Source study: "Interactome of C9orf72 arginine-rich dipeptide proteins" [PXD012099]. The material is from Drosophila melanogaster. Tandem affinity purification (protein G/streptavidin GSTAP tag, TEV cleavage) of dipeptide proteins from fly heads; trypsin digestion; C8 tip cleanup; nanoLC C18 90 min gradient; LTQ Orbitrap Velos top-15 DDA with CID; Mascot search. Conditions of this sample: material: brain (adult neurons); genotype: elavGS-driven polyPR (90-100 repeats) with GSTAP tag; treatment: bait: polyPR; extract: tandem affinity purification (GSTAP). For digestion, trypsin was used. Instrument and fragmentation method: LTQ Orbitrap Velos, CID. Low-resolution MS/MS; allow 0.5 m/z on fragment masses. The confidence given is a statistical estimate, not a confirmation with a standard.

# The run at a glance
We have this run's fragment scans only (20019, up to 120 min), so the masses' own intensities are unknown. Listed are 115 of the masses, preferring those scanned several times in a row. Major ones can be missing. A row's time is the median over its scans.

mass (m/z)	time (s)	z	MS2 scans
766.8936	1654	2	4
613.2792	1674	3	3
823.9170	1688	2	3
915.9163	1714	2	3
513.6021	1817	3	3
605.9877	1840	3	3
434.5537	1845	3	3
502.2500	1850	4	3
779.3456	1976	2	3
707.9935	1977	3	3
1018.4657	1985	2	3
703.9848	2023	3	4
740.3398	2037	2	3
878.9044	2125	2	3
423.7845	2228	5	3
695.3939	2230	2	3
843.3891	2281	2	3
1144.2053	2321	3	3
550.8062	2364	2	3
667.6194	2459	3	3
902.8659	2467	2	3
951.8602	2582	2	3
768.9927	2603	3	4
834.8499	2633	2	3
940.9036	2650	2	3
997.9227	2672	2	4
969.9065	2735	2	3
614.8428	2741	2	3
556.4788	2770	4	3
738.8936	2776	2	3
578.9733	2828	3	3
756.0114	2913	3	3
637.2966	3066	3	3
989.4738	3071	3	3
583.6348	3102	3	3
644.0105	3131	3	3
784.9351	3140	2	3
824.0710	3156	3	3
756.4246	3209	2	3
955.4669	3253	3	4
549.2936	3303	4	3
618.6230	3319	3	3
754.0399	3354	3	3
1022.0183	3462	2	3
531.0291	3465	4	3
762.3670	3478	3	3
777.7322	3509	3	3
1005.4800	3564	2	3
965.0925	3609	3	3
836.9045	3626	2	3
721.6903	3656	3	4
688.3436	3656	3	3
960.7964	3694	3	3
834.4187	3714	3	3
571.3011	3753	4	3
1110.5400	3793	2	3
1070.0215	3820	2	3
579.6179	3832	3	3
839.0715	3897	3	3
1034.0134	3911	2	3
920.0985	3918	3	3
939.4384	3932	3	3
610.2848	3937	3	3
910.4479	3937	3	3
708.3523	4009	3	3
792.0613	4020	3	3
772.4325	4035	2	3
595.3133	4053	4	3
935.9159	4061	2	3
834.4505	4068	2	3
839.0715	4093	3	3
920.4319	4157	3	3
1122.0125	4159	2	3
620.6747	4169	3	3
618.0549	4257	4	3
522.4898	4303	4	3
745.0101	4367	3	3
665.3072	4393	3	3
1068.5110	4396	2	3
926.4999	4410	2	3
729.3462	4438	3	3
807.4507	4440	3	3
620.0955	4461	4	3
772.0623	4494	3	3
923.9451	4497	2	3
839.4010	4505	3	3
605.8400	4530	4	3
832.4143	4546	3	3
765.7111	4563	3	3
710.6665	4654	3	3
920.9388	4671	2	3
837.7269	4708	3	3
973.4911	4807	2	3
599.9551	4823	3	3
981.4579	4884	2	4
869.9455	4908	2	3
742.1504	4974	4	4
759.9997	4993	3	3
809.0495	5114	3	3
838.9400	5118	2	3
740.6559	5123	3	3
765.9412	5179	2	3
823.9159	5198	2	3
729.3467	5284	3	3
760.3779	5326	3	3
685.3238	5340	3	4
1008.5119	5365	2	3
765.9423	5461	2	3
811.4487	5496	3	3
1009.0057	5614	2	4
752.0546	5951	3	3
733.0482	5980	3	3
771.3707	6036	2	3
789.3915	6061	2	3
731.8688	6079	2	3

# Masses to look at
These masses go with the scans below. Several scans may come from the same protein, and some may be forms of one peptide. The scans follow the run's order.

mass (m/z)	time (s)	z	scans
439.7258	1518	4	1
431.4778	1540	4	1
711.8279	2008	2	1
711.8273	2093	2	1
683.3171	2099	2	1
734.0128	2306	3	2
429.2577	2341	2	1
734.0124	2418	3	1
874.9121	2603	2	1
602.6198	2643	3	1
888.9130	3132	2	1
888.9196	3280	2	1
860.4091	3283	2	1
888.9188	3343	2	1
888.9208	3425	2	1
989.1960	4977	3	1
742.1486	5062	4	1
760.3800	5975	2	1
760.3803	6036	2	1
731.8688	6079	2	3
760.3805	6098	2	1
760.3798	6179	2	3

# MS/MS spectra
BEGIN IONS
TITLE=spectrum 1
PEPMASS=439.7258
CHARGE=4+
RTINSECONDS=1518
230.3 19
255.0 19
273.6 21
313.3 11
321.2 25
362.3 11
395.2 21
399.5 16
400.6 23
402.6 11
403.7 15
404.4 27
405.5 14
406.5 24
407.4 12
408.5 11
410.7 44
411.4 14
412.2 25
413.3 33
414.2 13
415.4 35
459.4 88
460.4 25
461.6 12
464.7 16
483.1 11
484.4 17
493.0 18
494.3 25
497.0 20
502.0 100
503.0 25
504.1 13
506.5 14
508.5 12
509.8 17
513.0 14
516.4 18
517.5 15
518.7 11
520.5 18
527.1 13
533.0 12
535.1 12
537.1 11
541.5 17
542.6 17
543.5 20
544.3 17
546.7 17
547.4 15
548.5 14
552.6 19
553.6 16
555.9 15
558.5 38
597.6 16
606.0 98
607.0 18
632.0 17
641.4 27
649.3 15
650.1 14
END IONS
Peak annotations: 362.3 (y3), 459.4 (y4), 395.2 (y7^2), 502.0 (y9^2), 558.5 (y10^2), 632.0 (y11^2), 494.3 (b4), 641.4 (b5), 406.5 (b7^2), 484.4 (b8^2), 541.5 (b9^2), 606.0 (b10^2), 460.4 (y4 iso1)
Leading candidate: NHLEM[Oxidation]IGRNESPSKK - almost certain
Source protein: Mf5 protein (Mf, Q9VFC7)

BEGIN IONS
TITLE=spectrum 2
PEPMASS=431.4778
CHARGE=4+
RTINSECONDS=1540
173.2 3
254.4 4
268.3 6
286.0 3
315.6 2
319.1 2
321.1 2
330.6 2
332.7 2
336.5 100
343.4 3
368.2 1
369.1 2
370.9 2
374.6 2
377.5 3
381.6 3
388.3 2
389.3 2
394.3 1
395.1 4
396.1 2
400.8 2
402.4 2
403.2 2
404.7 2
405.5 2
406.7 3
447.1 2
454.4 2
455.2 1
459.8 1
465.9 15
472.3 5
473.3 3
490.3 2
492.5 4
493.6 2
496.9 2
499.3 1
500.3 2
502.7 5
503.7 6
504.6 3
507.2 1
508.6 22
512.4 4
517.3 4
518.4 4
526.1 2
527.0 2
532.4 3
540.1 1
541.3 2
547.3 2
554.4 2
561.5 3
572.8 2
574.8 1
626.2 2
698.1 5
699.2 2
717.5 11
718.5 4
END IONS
Peak annotations: 343.4 (y3), 472.3 (y4), 336.5 (y8^3), 561.5 (y9^2), 698.1 (y12^2), 465.9 (y12^3), 508.6 (y13^3), 717.5 (b7), 173.2 (a2), 718.5 (b7 iso1)
Leading candidate: SLKGSEDIRAH[Carbamidomethyl]EAPR - more likely than not
Source protein: Mf5 protein (Mf, Q9VFC7), if the peptide is right

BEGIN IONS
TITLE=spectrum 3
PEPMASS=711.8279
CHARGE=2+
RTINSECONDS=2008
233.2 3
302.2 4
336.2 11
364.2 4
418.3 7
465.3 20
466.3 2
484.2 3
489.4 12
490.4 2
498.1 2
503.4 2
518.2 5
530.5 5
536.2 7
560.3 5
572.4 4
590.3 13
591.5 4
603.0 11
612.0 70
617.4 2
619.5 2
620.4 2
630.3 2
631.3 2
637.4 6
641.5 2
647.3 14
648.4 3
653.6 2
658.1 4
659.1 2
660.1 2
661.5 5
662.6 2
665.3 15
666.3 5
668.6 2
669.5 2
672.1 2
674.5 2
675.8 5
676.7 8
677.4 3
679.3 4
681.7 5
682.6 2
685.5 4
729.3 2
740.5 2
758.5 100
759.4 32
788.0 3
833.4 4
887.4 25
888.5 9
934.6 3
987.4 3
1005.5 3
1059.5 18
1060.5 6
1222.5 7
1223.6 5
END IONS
Peak annotations: 418.3 (y3), 489.4 (y4), 590.3 (y5), 661.5 (y6), 758.5 (y7), 887.4 (y8), 1059.5 (y9), 530.5 (y9^2), 1222.5 (y10), 612.0 (y10^2), 364.2 (b3), 536.2 (b4), 665.3 (b5), 833.4 (b7), 934.6 (b8), 1005.5 (b9), 603.0 (y10-H2O^2), 518.2 (b4-H2O), 647.3 (b5-H2O), 336.2 (a3), 637.4 (a5), 490.4 (y4 iso1), 591.5 (y5 iso1), 648.4 (b5-H2O iso1), 662.6 (y6 iso1), 666.3 (b5 iso1), 759.4 (y7 iso1), 888.5 (y8 iso1), 1060.5 (y9 iso1), 1223.6 (y10 iso1)
Leading candidate: SIYD[Carbamidomethyl]EPATANER - highly likely
Source protein: Mf5 protein (Mf, Q9VFC7)

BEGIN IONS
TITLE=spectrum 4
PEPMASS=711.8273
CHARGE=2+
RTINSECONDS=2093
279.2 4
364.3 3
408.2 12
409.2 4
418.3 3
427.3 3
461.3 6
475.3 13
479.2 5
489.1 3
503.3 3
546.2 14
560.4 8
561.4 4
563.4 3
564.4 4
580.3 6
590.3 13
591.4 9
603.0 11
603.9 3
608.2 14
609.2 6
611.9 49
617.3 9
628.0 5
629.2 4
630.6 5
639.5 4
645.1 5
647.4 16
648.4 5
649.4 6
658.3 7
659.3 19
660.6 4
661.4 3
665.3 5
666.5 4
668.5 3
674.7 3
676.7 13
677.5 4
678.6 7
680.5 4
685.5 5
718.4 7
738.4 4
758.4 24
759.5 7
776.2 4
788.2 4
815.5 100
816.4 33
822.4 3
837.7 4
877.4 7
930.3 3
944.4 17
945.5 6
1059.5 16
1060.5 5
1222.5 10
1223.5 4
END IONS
Same precursor as scan 3. A modification may sit on another residue here, which would move the fragments between the two sites. The peaks in common include scan 3's b3, y9, y10 and y10^2.
Peak annotations: 475.3 (y3), 546.2 (y4), 647.4 (y5), 718.4 (y6), 815.5 (y7), 408.2 (y7^2), 944.4 (y8), 1059.5 (y9), 1222.5 (y10), 611.9 (y10^2), 668.5 (y11^2), 364.3 (b3), 479.2 (b4), 608.2 (b5), 776.2 (b7), 877.4 (b8), 603.0 (y10-H2O^2), 659.3 (y11-H2O^2), 461.3 (b4-H2O), 590.3 (b5-H2O), 758.4 (b7-H2O), 930.3 (b9-H2O), 580.3 (a5), 609.2 (b5 iso1), 648.4 (y5 iso1), 759.5 (b7-H2O iso1), 816.4 (y7 iso1), 945.5 (y8 iso1), 1060.5 (y9 iso1), 1223.5 (y10 iso1)
Leading candidate: SIYDEPATANE[Carbamidomethyl]R - more likely than not
Source protein: Mf5 protein (Mf, Q9VFC7), if the peptide is right

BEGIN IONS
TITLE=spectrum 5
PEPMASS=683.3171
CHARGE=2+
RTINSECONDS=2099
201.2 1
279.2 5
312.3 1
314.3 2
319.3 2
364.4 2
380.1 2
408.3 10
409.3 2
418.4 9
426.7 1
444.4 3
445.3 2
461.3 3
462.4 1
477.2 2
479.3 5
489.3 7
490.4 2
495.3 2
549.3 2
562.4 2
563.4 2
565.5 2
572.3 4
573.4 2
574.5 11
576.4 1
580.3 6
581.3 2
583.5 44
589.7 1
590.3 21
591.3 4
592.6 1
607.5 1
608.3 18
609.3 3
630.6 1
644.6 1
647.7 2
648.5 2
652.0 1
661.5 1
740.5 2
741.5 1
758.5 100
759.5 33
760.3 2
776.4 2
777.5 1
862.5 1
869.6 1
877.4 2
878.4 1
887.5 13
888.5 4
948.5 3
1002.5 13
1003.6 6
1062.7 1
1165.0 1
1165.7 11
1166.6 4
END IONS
Compared with scan 3, the neutral mass is about 57.02 Da lighter. Shared peaks include scan 3's b3, y3, y4, y7 and y8. Moved by the same mass: that scan's b4 to 479.3, b5 to 608.3, b7 to 776.4, b8 to 877.4, b9 to 948.5.
Peak annotations: 418.4 (y3), 489.3 (y4), 758.5 (y7), 887.5 (y8), 444.4 (y8^2), 1002.5 (y9), 1165.7 (y10), 583.5 (y10^2), 364.4 (b3), 479.3 (b4), 608.3 (b5), 776.4 (b7), 877.4 (b8), 948.5 (b9), 572.3 (y5-H2O), 574.5 (y10-H2O^2), 461.3 (b4-H2O), 580.3 (a5), 590.3 (y5 or b5-H2O), 490.4 (y4 iso1), 609.3 (b5 iso1), 759.5 (y7 iso1), 777.5 (b7 iso1), 878.4 (b8 iso1), 888.5 (y8 iso1), 1003.6 (y9 iso1), 1166.6 (y10 iso1)
Leading candidate: SIYDEPATANER - almost certain
Source protein: Mf5 protein (Mf, Q9VFC7)

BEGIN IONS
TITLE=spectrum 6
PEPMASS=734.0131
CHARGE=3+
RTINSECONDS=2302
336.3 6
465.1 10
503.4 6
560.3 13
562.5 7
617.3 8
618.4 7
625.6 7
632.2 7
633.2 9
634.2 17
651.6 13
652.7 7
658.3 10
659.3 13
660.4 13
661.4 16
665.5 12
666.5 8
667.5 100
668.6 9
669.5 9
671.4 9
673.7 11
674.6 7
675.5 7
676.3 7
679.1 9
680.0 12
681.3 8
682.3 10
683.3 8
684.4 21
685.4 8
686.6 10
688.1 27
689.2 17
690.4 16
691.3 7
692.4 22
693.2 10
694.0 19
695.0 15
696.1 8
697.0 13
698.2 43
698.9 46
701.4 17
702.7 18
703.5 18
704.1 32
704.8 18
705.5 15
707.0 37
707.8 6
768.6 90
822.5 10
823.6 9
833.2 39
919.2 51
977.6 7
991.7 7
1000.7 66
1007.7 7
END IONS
Peak annotations: 634.2 (y11^2), 684.4 (y12^2), 768.6 (y14^2), 833.2 (y15^2), 919.2 (y16^2), 1000.7 (y17^2), 667.5 (y17^3), 665.5 (b5), 503.4 (b9^2), 560.3 (b10^2), 702.7 (b12^2), 675.5 (y12-H2O^2), 694.0 (b12-H2O^2), 336.3 (a3)
Leading candidate: SIYD[Carbamidomethyl]EPATANERVQSSGYR - less likely; or SIYDE[Carbamidomethyl]PATANERVQSSGYR - less likely
The doubt is over which residue is modified.
Source protein: Mf5 protein (Mf, Q9VFC7), if the peptide is right

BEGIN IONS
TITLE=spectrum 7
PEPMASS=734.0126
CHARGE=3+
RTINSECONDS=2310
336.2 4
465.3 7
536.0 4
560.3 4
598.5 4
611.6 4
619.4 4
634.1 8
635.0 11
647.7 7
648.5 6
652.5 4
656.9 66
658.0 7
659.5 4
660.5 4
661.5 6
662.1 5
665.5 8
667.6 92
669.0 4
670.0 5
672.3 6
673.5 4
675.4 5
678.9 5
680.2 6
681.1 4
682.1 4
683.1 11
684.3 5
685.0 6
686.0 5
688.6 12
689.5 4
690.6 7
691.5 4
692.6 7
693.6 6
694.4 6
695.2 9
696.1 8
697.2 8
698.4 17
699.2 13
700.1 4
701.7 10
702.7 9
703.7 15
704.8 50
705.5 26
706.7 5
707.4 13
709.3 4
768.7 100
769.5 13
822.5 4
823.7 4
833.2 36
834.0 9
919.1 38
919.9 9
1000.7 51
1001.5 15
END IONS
Against scan 3, the neutral mass is about 777.37 Da heavier. Recurring here: scan 3's b4. Moved by the same mass, divided by the ion's charge: that scan's y9^2 to 919.1 (y16^2 here), y10^2 to 1000.7 (y17^2 here).
Peak annotations: 697.2 (y6), 768.7 (y14^2), 919.1 (y16^2), 1000.7 (y17^2), 667.6 (y17^3), 704.8 (y18^3), 536.0 (b4), 833.2 (b7 or y15^2)
Leading candidate: SIYD[Carbamidomethyl]EPATANERVQSSGYR - about even; or SIYDE[Carbamidomethyl]PATANERVQSSGYR - less likely
The doubt is over which residue is modified.
Source protein: Mf5 protein (Mf, Q9VFC7)

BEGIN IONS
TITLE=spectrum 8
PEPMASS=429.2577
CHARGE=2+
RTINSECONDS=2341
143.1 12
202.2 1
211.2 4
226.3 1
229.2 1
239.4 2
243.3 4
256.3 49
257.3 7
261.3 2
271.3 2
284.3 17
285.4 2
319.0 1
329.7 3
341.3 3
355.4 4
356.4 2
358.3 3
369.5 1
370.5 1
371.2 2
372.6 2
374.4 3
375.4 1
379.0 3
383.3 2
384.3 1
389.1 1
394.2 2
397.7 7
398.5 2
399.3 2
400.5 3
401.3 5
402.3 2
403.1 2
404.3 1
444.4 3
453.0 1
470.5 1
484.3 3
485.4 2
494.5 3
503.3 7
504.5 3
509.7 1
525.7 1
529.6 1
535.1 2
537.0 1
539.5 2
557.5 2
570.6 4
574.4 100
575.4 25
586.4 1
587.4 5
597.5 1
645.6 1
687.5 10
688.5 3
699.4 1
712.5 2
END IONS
Peak annotations: 374.4 (y3), 503.3 (y4), 574.4 (y5), 687.5 (y6), 284.3 (b2), 355.4 (b3), 484.3 (b4), 143.1 (a1), 256.3 (a2), 504.5 (y4 iso1), 575.4 (y5 iso1), 688.5 (y6 iso1)
Leading candidate: [Carbamidomethyl]-LLAELNK - more likely than not
Source protein: Mf5 protein (Mf, Q9VFC7), if the peptide is right

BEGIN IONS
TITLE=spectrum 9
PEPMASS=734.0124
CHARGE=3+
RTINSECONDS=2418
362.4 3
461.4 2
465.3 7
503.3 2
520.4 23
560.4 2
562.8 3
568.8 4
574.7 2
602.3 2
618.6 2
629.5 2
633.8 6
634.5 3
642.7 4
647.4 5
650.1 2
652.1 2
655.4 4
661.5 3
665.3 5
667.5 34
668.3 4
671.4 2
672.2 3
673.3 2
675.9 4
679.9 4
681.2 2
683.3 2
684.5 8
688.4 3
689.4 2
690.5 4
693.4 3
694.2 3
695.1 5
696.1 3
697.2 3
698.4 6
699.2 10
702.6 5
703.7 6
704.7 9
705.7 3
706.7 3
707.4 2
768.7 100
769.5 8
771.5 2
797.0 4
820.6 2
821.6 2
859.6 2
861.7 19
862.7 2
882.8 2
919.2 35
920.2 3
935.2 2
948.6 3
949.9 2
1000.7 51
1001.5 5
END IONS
Relative to scan 3, the neutral mass is about 777.37 Da heavier. Recurring here: that scan's b5. Shifted by that mass, divided by the ion's charge: that scan's y9^2 to 919.2 (y16^2 here), y10^2 to 1000.7 (y17^2 here).
Peak annotations: 768.7 (y14^2), 861.7 (y15^2), 919.2 (y16^2), 1000.7 (y17^2), 667.5 (y17^3), 665.3 (b5), 699.2 (y18-H2O^3)
Leading candidate: SIYDE[Carbamidomethyl]PATANERVQSSGYR - more likely than not
Source protein: Mf5 protein (Mf, Q9VFC7), if the peptide is right

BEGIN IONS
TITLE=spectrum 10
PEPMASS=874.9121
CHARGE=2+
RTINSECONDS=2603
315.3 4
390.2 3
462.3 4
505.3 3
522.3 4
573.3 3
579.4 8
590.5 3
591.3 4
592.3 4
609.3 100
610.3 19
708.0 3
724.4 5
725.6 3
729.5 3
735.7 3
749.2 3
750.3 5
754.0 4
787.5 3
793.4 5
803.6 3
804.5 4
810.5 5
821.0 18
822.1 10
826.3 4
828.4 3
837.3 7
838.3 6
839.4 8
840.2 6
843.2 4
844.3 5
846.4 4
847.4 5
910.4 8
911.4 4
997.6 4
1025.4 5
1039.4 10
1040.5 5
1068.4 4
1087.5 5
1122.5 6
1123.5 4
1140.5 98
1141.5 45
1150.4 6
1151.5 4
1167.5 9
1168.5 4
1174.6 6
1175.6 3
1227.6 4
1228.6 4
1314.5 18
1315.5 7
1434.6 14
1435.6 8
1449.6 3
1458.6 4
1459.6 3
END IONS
Peak annotations: 522.3 (y4), 609.3 (y5), 724.4 (y6), 837.3 (y7), 1087.5 (y9), 1174.6 (y10), 1434.6 (y12), 839.4 (y14^2), 315.3 (b3), 1025.4 (b9), 1140.5 (b10), 1227.6 (b11), 505.3 (y4-NH3), 591.3 (y5-H2O), 592.3 (y5-NH3), 1122.5 (b10-H2O), 997.6 (a9), 610.3 (y5 iso1), 725.6 (y6 iso1), 1141.5 (b10 iso1), 1175.6 (y10 iso1), 1435.6 (y12 iso1)
Leading candidate: ASRPYSSYLDSPSYR - almost certain
Source protein: Mf5 protein (Mf, Q9VFC7)

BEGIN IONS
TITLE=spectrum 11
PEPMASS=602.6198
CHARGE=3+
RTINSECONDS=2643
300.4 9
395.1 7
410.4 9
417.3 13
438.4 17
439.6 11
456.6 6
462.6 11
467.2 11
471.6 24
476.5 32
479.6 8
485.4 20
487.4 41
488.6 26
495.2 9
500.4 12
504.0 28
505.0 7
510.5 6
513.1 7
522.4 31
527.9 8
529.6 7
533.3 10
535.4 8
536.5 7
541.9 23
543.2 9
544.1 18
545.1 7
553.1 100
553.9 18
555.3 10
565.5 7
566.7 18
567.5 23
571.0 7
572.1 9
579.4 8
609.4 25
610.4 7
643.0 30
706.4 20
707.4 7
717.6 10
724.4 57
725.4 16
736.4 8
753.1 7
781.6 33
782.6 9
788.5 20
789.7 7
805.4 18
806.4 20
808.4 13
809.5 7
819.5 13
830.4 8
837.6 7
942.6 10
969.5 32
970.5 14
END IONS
Against scan 10, the neutral mass is about 57.03 Da heavier. The peaks in common include scan 10's y4, y5, y6 and y7.
Peak annotations: 522.4 (y4), 609.4 (y5), 724.4 (y6), 837.6 (y7), 806.4 (b7), 969.5 (b8), 485.4 (b8^2), 541.9 (b9^2), 643.0 (b11^2), 819.5 (y7-H2O), 535.4 (y9-H2O^2), 830.4 (y14-H2O^2), 476.5 (b8-H2O^2), 610.4 (y5 iso1), 725.4 (y6 iso1), 970.5 (b8 iso1)
Leading candidate: [Carbamidomethyl]-ASRPYSSYLDSPSYR - about even
Source protein: Mf5 protein (Mf, Q9VFC7), if the peptide is right

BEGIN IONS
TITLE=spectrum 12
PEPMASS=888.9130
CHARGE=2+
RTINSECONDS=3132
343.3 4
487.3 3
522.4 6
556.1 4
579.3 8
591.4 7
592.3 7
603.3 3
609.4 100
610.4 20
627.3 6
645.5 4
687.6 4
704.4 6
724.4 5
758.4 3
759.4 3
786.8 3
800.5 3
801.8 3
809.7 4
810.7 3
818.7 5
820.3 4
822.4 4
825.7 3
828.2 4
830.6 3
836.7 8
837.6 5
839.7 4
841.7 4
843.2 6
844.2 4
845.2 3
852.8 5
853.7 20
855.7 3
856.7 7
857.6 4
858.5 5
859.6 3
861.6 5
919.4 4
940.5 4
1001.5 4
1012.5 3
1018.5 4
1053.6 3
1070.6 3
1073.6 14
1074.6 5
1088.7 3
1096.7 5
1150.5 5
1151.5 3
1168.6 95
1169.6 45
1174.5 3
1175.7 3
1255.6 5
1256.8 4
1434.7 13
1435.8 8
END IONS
Compared with scan 10, this peptide measures about 28.00 Da heavier. Shared peaks include scan 10's y4, y5, y6, y10 and y12. Shifted by that mass: that scan's b3 to 343.3, b9 to 1053.6, b10 to 1168.6, b11 to 1255.6.
Peak annotations: 522.4 (y4), 609.4 (y5), 724.4 (y6), 1174.5 (y10), 1434.7 (y12), 343.3 (b3), 940.5 (b8), 1053.6 (b9), 1168.6 (b10), 1255.6 (b11), 591.4 (y5-H2O), 592.3 (y5-NH3), 1070.6 (y9-NH3), 1150.5 (b10-H2O), 610.4 (y5 iso1), 1169.6 (b10 iso1), 1175.7 (y10 iso1), 1256.8 (b11 iso1), 1435.8 (y12 iso1)
Leading candidate: [Formyl]-ASRPYSSYLDSPSYR - more likely than not
Source protein: Mf5 protein (Mf, Q9VFC7), if the peptide is right

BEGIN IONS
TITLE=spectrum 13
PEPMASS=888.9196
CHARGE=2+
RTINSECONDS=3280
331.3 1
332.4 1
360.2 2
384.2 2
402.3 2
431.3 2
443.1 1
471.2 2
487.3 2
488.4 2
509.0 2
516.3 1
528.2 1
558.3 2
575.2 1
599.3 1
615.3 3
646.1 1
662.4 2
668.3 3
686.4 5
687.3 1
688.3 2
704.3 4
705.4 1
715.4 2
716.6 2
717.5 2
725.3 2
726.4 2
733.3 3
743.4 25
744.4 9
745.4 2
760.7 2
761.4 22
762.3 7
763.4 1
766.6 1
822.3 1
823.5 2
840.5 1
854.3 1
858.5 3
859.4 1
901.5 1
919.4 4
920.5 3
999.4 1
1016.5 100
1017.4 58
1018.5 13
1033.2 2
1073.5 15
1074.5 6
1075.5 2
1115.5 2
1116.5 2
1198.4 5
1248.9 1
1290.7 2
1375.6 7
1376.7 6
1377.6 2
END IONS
Peak annotations: 725.3 (y5), 919.4 (y7), 1016.5 (y8), 1375.6 (y11), 688.3 (y11^2), 662.4 (b6), 761.4 (b7), 858.5 (b8), 384.2 (b4-H2O), 743.4 (b7-H2O), 733.3 (a7), 744.4 (b7-H2O iso1), 762.3 (b7 iso1), 859.4 (b8 iso1), 920.5 (y7 iso1), 1017.4 (y8 iso1), 1376.7 (y11 iso1)
Leading candidate: [Carbamidomethyl]-AGSEPYVPPPSYWNR - less likely; or AGSE[Carbamidomethyl]PYVPPPSYWNR - less likely
The doubt is over which residue is modified.
Source protein: Mf5 protein (Mf, Q9VFC7), if the peptide is right

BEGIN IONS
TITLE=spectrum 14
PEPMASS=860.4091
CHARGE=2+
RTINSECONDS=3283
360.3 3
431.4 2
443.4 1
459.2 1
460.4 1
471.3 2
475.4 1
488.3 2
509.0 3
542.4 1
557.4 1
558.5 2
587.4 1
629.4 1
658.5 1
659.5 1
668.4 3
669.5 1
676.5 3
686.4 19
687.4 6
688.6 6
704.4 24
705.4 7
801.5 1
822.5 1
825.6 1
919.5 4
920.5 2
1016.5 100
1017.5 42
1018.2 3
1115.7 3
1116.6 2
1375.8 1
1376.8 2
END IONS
Peak annotations: 822.5 (y6), 919.5 (y7), 1016.5 (y8), 509.0 (y8^2), 1115.7 (y9), 558.5 (y9^2), 704.4 (b7), 686.4 (b7-H2O), 676.5 (a7), 705.4 (b7 iso1), 920.5 (y7 iso1), 1017.5 (y8 iso1), 1116.6 (y9 iso1)
Leading candidate: AGSEPYVPPPSYWNR - highly likely
Source protein: Mf5 protein (Mf, Q9VFC7)

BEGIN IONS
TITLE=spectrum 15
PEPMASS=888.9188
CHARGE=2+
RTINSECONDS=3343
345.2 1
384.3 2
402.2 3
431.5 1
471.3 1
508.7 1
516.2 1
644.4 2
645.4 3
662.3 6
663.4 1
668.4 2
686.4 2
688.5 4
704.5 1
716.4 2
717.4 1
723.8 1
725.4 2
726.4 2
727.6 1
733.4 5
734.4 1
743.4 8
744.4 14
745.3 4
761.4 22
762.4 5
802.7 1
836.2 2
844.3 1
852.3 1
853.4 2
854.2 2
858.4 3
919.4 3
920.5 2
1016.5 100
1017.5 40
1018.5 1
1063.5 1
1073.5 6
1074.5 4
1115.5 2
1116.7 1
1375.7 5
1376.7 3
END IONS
Peak annotations: 725.4 (y5), 919.4 (y7), 1016.5 (y8), 1115.5 (y9), 1375.7 (y11), 688.5 (y11^2), 402.2 (b4), 662.3 (b6), 761.4 (b7), 858.4 (b8), 384.3 (b4-H2O), 743.4 (b7-H2O), 744.4 (b7-NH3), 733.4 (a7), 663.4 (b6 iso1), 745.3 (b7-NH3 iso1), 762.4 (b7 iso1), 920.5 (y7 iso1), 1017.5 (y8 iso1), 1116.7 (y9 iso1), 1376.7 (y11 iso1)
Leading candidate: AGSE[Carbamidomethyl]PYVPPPSYWNR - less likely; or [Carbamidomethyl]-AGSEPYVPPPSYWNR - less likely
The doubt is over which residue is modified.
Source protein: Mf5 protein (Mf, Q9VFC7), if the peptide is right

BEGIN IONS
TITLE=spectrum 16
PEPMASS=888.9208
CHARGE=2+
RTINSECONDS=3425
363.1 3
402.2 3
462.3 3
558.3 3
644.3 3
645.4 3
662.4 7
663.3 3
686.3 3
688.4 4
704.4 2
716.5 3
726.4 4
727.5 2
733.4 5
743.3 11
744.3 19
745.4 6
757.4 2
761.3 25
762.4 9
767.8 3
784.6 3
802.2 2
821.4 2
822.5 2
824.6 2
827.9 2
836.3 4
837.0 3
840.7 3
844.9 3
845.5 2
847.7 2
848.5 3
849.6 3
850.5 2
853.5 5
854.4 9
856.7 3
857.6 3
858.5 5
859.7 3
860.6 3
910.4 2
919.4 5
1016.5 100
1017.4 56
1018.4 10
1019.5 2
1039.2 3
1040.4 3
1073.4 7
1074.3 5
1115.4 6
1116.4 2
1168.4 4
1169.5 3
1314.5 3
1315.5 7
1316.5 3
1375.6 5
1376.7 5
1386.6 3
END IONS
Peak annotations: 822.5 (y6), 919.4 (y7), 1016.5 (y8), 558.3 (y9^2), 1375.6 (y11), 402.2 (b4), 662.4 (b6), 761.3 (b7), 858.5 (b8), 644.3 (b6-H2O), 743.3 (b7-H2O), 744.3 (b7-NH3), 733.4 (a7), 663.3 (b6 iso1), 745.4 (b7-NH3 iso1), 762.4 (b7 iso1), 1017.4 (y8 iso1), 1376.7 (y11 iso1)
Leading candidate: AGSE[Carbamidomethyl]PYVPPPSYWNR - less likely; or [Carbamidomethyl]-AGSEPYVPPPSYWNR - less likely
The doubt is over which residue is modified.
Source protein: Mf5 protein (Mf, Q9VFC7), if the peptide is right

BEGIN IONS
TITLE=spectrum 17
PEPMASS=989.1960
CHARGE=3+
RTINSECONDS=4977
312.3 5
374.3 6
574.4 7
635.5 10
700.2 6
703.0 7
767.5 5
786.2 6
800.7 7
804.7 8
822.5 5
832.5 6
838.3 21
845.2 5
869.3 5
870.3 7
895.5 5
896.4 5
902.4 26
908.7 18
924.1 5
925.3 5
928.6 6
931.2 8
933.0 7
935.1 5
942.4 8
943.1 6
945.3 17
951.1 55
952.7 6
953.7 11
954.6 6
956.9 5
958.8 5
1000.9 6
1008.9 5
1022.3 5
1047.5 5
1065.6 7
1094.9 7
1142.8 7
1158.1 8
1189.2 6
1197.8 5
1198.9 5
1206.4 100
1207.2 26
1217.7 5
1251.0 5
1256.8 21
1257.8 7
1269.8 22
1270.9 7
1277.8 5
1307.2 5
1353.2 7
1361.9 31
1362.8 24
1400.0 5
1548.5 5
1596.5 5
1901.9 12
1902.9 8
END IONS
Peak annotations: 374.3 (y3), 574.4 (y5), 928.6 (y8), 1269.8 (y11), 635.5 (y11^2), 1000.9 (y17^2), 1158.1 (y20^2), 1206.4 (y21^2), 1256.8 (y22^2), 838.3 (y22^3), 1361.9 (y24^2), 1065.6 (b10), 703.0 (b13^2), 1047.5 (b10-H2O), 902.4 (y15^2 or y24-H2O^3), 945.3 (y25-NH3^3 or y25-H2O^3), 951.1 (y16^2 or y25^3), 1270.9 (y11 iso1)
Leading candidate: DKPLTPNSLVPLEYEPEDKLLAELNK - almost certain
Source protein: Mf5 protein (Mf, Q9VFC7)

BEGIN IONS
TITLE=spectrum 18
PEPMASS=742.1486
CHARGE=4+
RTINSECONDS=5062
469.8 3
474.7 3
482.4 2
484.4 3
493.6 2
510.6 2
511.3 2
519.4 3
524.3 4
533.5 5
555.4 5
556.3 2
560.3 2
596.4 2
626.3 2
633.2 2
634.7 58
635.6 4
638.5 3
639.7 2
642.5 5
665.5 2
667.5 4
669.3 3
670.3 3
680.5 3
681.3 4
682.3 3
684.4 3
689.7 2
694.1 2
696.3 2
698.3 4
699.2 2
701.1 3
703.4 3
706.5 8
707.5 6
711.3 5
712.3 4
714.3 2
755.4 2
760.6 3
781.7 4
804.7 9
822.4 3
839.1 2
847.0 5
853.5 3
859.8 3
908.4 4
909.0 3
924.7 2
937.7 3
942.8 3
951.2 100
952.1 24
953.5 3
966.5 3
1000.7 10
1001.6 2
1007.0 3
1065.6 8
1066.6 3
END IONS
Peak annotations: 951.2 (y16^2), 634.7 (y16^3), 1000.7 (y17^2), 804.7 (y21^3), 555.4 (b5), 853.5 (b8), 966.5 (b9), 1065.6 (b10), 1066.6 (b10 iso1)
Leading candidate: DKPLTPNSLVPLEYEPEDKLLAELNK - highly likely
Source protein: Mf5 protein (Mf, Q9VFC7)

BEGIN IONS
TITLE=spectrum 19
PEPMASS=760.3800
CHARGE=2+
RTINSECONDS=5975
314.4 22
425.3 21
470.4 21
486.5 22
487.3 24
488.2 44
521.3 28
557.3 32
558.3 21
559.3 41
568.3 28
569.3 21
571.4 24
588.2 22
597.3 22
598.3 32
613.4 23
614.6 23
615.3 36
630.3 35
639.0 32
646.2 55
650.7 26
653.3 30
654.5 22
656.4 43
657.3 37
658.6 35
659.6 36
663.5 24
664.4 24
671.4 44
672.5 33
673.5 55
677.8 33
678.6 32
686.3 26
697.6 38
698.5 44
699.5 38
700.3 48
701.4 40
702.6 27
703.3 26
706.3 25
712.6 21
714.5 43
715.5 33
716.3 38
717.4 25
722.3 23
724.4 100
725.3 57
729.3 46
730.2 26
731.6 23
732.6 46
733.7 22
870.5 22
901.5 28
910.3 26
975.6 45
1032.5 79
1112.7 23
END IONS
Peak annotations: 521.3 (y4), 1032.5 (y8), 488.2 (b5), 698.5 (b7), 870.5 (b8), 1112.7 (b10), 470.4 (b5-H2O)
Leading candidate: ASSLEPLD[Carbamidomethyl]ELFEL - less likely
Source protein: a variant or close relative of Mf5 protein (Mf, Q9VFC7), if the peptide is right

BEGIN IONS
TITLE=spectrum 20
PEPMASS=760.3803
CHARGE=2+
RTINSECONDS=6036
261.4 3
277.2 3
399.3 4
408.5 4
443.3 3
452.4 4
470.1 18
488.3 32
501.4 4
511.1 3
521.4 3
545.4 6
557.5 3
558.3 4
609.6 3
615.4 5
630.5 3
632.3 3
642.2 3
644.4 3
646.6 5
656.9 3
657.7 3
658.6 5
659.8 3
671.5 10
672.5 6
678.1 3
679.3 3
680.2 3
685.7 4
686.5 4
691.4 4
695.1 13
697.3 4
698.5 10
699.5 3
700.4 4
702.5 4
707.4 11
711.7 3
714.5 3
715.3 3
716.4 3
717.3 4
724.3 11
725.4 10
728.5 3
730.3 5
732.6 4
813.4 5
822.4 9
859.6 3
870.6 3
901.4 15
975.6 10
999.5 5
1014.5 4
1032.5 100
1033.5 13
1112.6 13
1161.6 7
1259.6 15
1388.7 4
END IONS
Peak annotations: 521.4 (y4), 707.4 (y5), 822.4 (y6), 1032.5 (y8), 1161.6 (y9), 488.3 (b5), 698.5 (b7), 813.4 (b8), 999.5 (b9), 1112.6 (b10), 1259.6 (b11), 1388.7 (b12), 1014.5 (y8-H2O), 470.1 (b5-H2O), 699.5 (b7 iso1), 1033.5 (y8 iso1)
Leading candidate: ASSLEPLDE[Carbamidomethyl]LFEL - more likely than not; or ASSLEPLD[Carbamidomethyl]ELFEL - less likely
The doubt is over which residue is modified.
Source protein: a variant or close relative of Mf5 protein (Mf, Q9VFC7), if the peptide is right

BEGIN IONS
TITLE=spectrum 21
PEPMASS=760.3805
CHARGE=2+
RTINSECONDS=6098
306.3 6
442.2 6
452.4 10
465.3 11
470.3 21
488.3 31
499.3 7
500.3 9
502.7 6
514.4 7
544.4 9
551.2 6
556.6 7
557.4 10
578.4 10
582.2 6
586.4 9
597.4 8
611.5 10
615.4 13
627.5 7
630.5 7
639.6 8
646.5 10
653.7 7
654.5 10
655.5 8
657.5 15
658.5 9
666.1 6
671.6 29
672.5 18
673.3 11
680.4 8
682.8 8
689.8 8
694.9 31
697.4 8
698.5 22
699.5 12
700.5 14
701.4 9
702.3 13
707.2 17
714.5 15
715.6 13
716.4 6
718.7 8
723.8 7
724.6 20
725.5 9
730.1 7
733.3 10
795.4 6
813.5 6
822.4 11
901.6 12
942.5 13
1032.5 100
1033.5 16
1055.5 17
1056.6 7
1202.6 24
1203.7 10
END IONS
Peak annotations: 465.3 (y3), 578.4 (y4), 822.4 (y6), 1032.5 (y8), 488.3 (b5), 698.5 (b7), 813.5 (b8), 942.5 (b9), 1055.5 (b10), 1202.6 (b11), 470.3 (b5-H2O), 680.4 (b7-H2O), 795.4 (b8-H2O), 557.4 (a6), 699.5 (b7 iso1), 1033.5 (y8 iso1), 1056.6 (b10 iso1), 1203.7 (b11 iso1)
Leading candidate: ASSLEPLDELFE[Carbamidomethyl]L - more likely than not
Source protein: a variant or close relative of Mf5 protein (Mf, Q9VFC7), if the peptide is right

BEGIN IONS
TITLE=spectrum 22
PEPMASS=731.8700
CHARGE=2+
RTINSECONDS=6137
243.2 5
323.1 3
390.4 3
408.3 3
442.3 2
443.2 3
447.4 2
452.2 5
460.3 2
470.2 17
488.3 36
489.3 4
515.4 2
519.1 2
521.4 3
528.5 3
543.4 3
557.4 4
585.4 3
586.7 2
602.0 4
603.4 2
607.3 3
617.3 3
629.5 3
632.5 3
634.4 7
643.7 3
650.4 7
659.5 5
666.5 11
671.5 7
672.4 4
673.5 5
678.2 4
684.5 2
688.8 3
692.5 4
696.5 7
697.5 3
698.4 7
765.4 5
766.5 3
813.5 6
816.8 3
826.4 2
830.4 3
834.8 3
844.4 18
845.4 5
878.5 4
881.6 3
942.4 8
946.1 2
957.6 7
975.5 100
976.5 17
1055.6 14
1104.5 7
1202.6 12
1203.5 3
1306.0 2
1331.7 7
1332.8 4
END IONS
Peak annotations: 408.3 (y3), 521.4 (y4), 650.4 (y5), 765.4 (y6), 878.5 (y7), 975.5 (y8), 1104.5 (y9), 488.3 (b5), 585.4 (b6), 698.4 (b7), 813.5 (b8), 942.4 (b9), 1055.6 (b10), 1202.6 (b11), 1331.7 (b12), 243.2 (y2-H2O), 957.6 (y8-H2O), 470.2 (b5-H2O), 460.3 (a5), 557.4 (a6), 489.3 (b5 iso1), 766.5 (y6 iso1), 976.5 (y8 iso1), 1203.5 (b11 iso1), 1332.8 (b12 iso1)
Leading candidate: ASSLEPLDELFEL - almost certain
Source protein: a variant or close relative of Mf5 protein (Mf, Q9VFC7)

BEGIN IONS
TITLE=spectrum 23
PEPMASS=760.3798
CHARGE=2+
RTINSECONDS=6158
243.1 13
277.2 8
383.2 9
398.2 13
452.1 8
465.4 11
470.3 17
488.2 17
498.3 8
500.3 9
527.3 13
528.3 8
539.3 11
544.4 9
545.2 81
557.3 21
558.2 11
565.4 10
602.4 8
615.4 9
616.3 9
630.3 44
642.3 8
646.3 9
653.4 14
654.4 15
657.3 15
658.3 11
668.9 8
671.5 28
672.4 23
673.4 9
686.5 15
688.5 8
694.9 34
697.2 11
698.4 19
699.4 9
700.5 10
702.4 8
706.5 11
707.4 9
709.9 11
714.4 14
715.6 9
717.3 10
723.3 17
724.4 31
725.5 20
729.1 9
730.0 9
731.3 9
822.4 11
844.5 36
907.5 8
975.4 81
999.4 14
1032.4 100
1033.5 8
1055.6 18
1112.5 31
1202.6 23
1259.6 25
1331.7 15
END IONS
Peak annotations: nothing assigned
Leading candidate: no peptide assigned

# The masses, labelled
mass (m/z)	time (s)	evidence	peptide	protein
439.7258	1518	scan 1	NHLEM[Oxidation]IGRNESPSKK	Mf5 protein (Q9VFC7)
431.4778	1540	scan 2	SLKGSEDIRAH[Carbamidomethyl]EAPR (uncertain)	Mf5 protein (Q9VFC7), if the peptide is right
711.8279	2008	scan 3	SIYD[Carbamidomethyl]EPATANER	Mf5 protein (Q9VFC7)
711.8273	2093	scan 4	SIYDEPATANE[Carbamidomethyl]R (uncertain)	Mf5 protein (Q9VFC7), if the peptide is right
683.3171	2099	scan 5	SIYDEPATANER	Mf5 protein (Q9VFC7)
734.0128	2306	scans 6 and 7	SIYD[Carbamidomethyl]EPATANERVQSSGYR (site uncertain)	Mf5 protein (Q9VFC7)
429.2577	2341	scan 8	[Carbamidomethyl]-LLAELNK (uncertain)	Mf5 protein (Q9VFC7), if the peptide is right
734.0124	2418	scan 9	SIYDE[Carbamidomethyl]PATANERVQSSGYR (uncertain)	Mf5 protein (Q9VFC7), if the peptide is right
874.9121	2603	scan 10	ASRPYSSYLDSPSYR	Mf5 protein (Q9VFC7)
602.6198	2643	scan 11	[Carbamidomethyl]-ASRPYSSYLDSPSYR (uncertain)	Mf5 protein (Q9VFC7), if the peptide is right
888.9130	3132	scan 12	[Formyl]-ASRPYSSYLDSPSYR (uncertain)	Mf5 protein (Q9VFC7), if the peptide is right
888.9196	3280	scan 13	[Carbamidomethyl]-AGSEPYVPPPSYWNR (only a guess)	Mf5 protein (Q9VFC7), if the peptide is right
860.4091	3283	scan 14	AGSEPYVPPPSYWNR	Mf5 protein (Q9VFC7)
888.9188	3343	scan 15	AGSE[Carbamidomethyl]PYVPPPSYWNR (only a guess)	Mf5 protein (Q9VFC7), if the peptide is right
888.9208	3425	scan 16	AGSE[Carbamidomethyl]PYVPPPSYWNR (only a guess)	Mf5 protein (Q9VFC7), if the peptide is right
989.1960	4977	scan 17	DKPLTPNSLVPLEYEPEDKLLAELNK	Mf5 protein (Q9VFC7)
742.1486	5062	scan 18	DKPLTPNSLVPLEYEPEDKLLAELNK	Mf5 protein (Q9VFC7)
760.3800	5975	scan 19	ASSLEPLD[Carbamidomethyl]ELFEL (only a guess)	a variant or close relative of Mf5 protein (Q9VFC7), if the peptide is right
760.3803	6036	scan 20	ASSLEPLDE[Carbamidomethyl]LFEL (uncertain)	a variant or close relative of Mf5 protein (Q9VFC7), if the peptide is right
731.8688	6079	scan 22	ASSLEPLDELFEL	a variant or close relative of Mf5 protein (Q9VFC7)
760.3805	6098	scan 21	ASSLEPLDELFE[Carbamidomethyl]L (uncertain)	a variant or close relative of Mf5 protein (Q9VFC7), if the peptide is right
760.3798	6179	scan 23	unassigned	-

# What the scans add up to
- Scans 1, 3, 5, 7, 10, 14, 17, 18 and 22: 7 peptides of Mf5 protein (Mf, Q9VFC7) or of its close relatives. Scans 2, 4, 6, 8, 9, 11, 12, 13, 15, 16, 19, 20 and 21 may belong here too.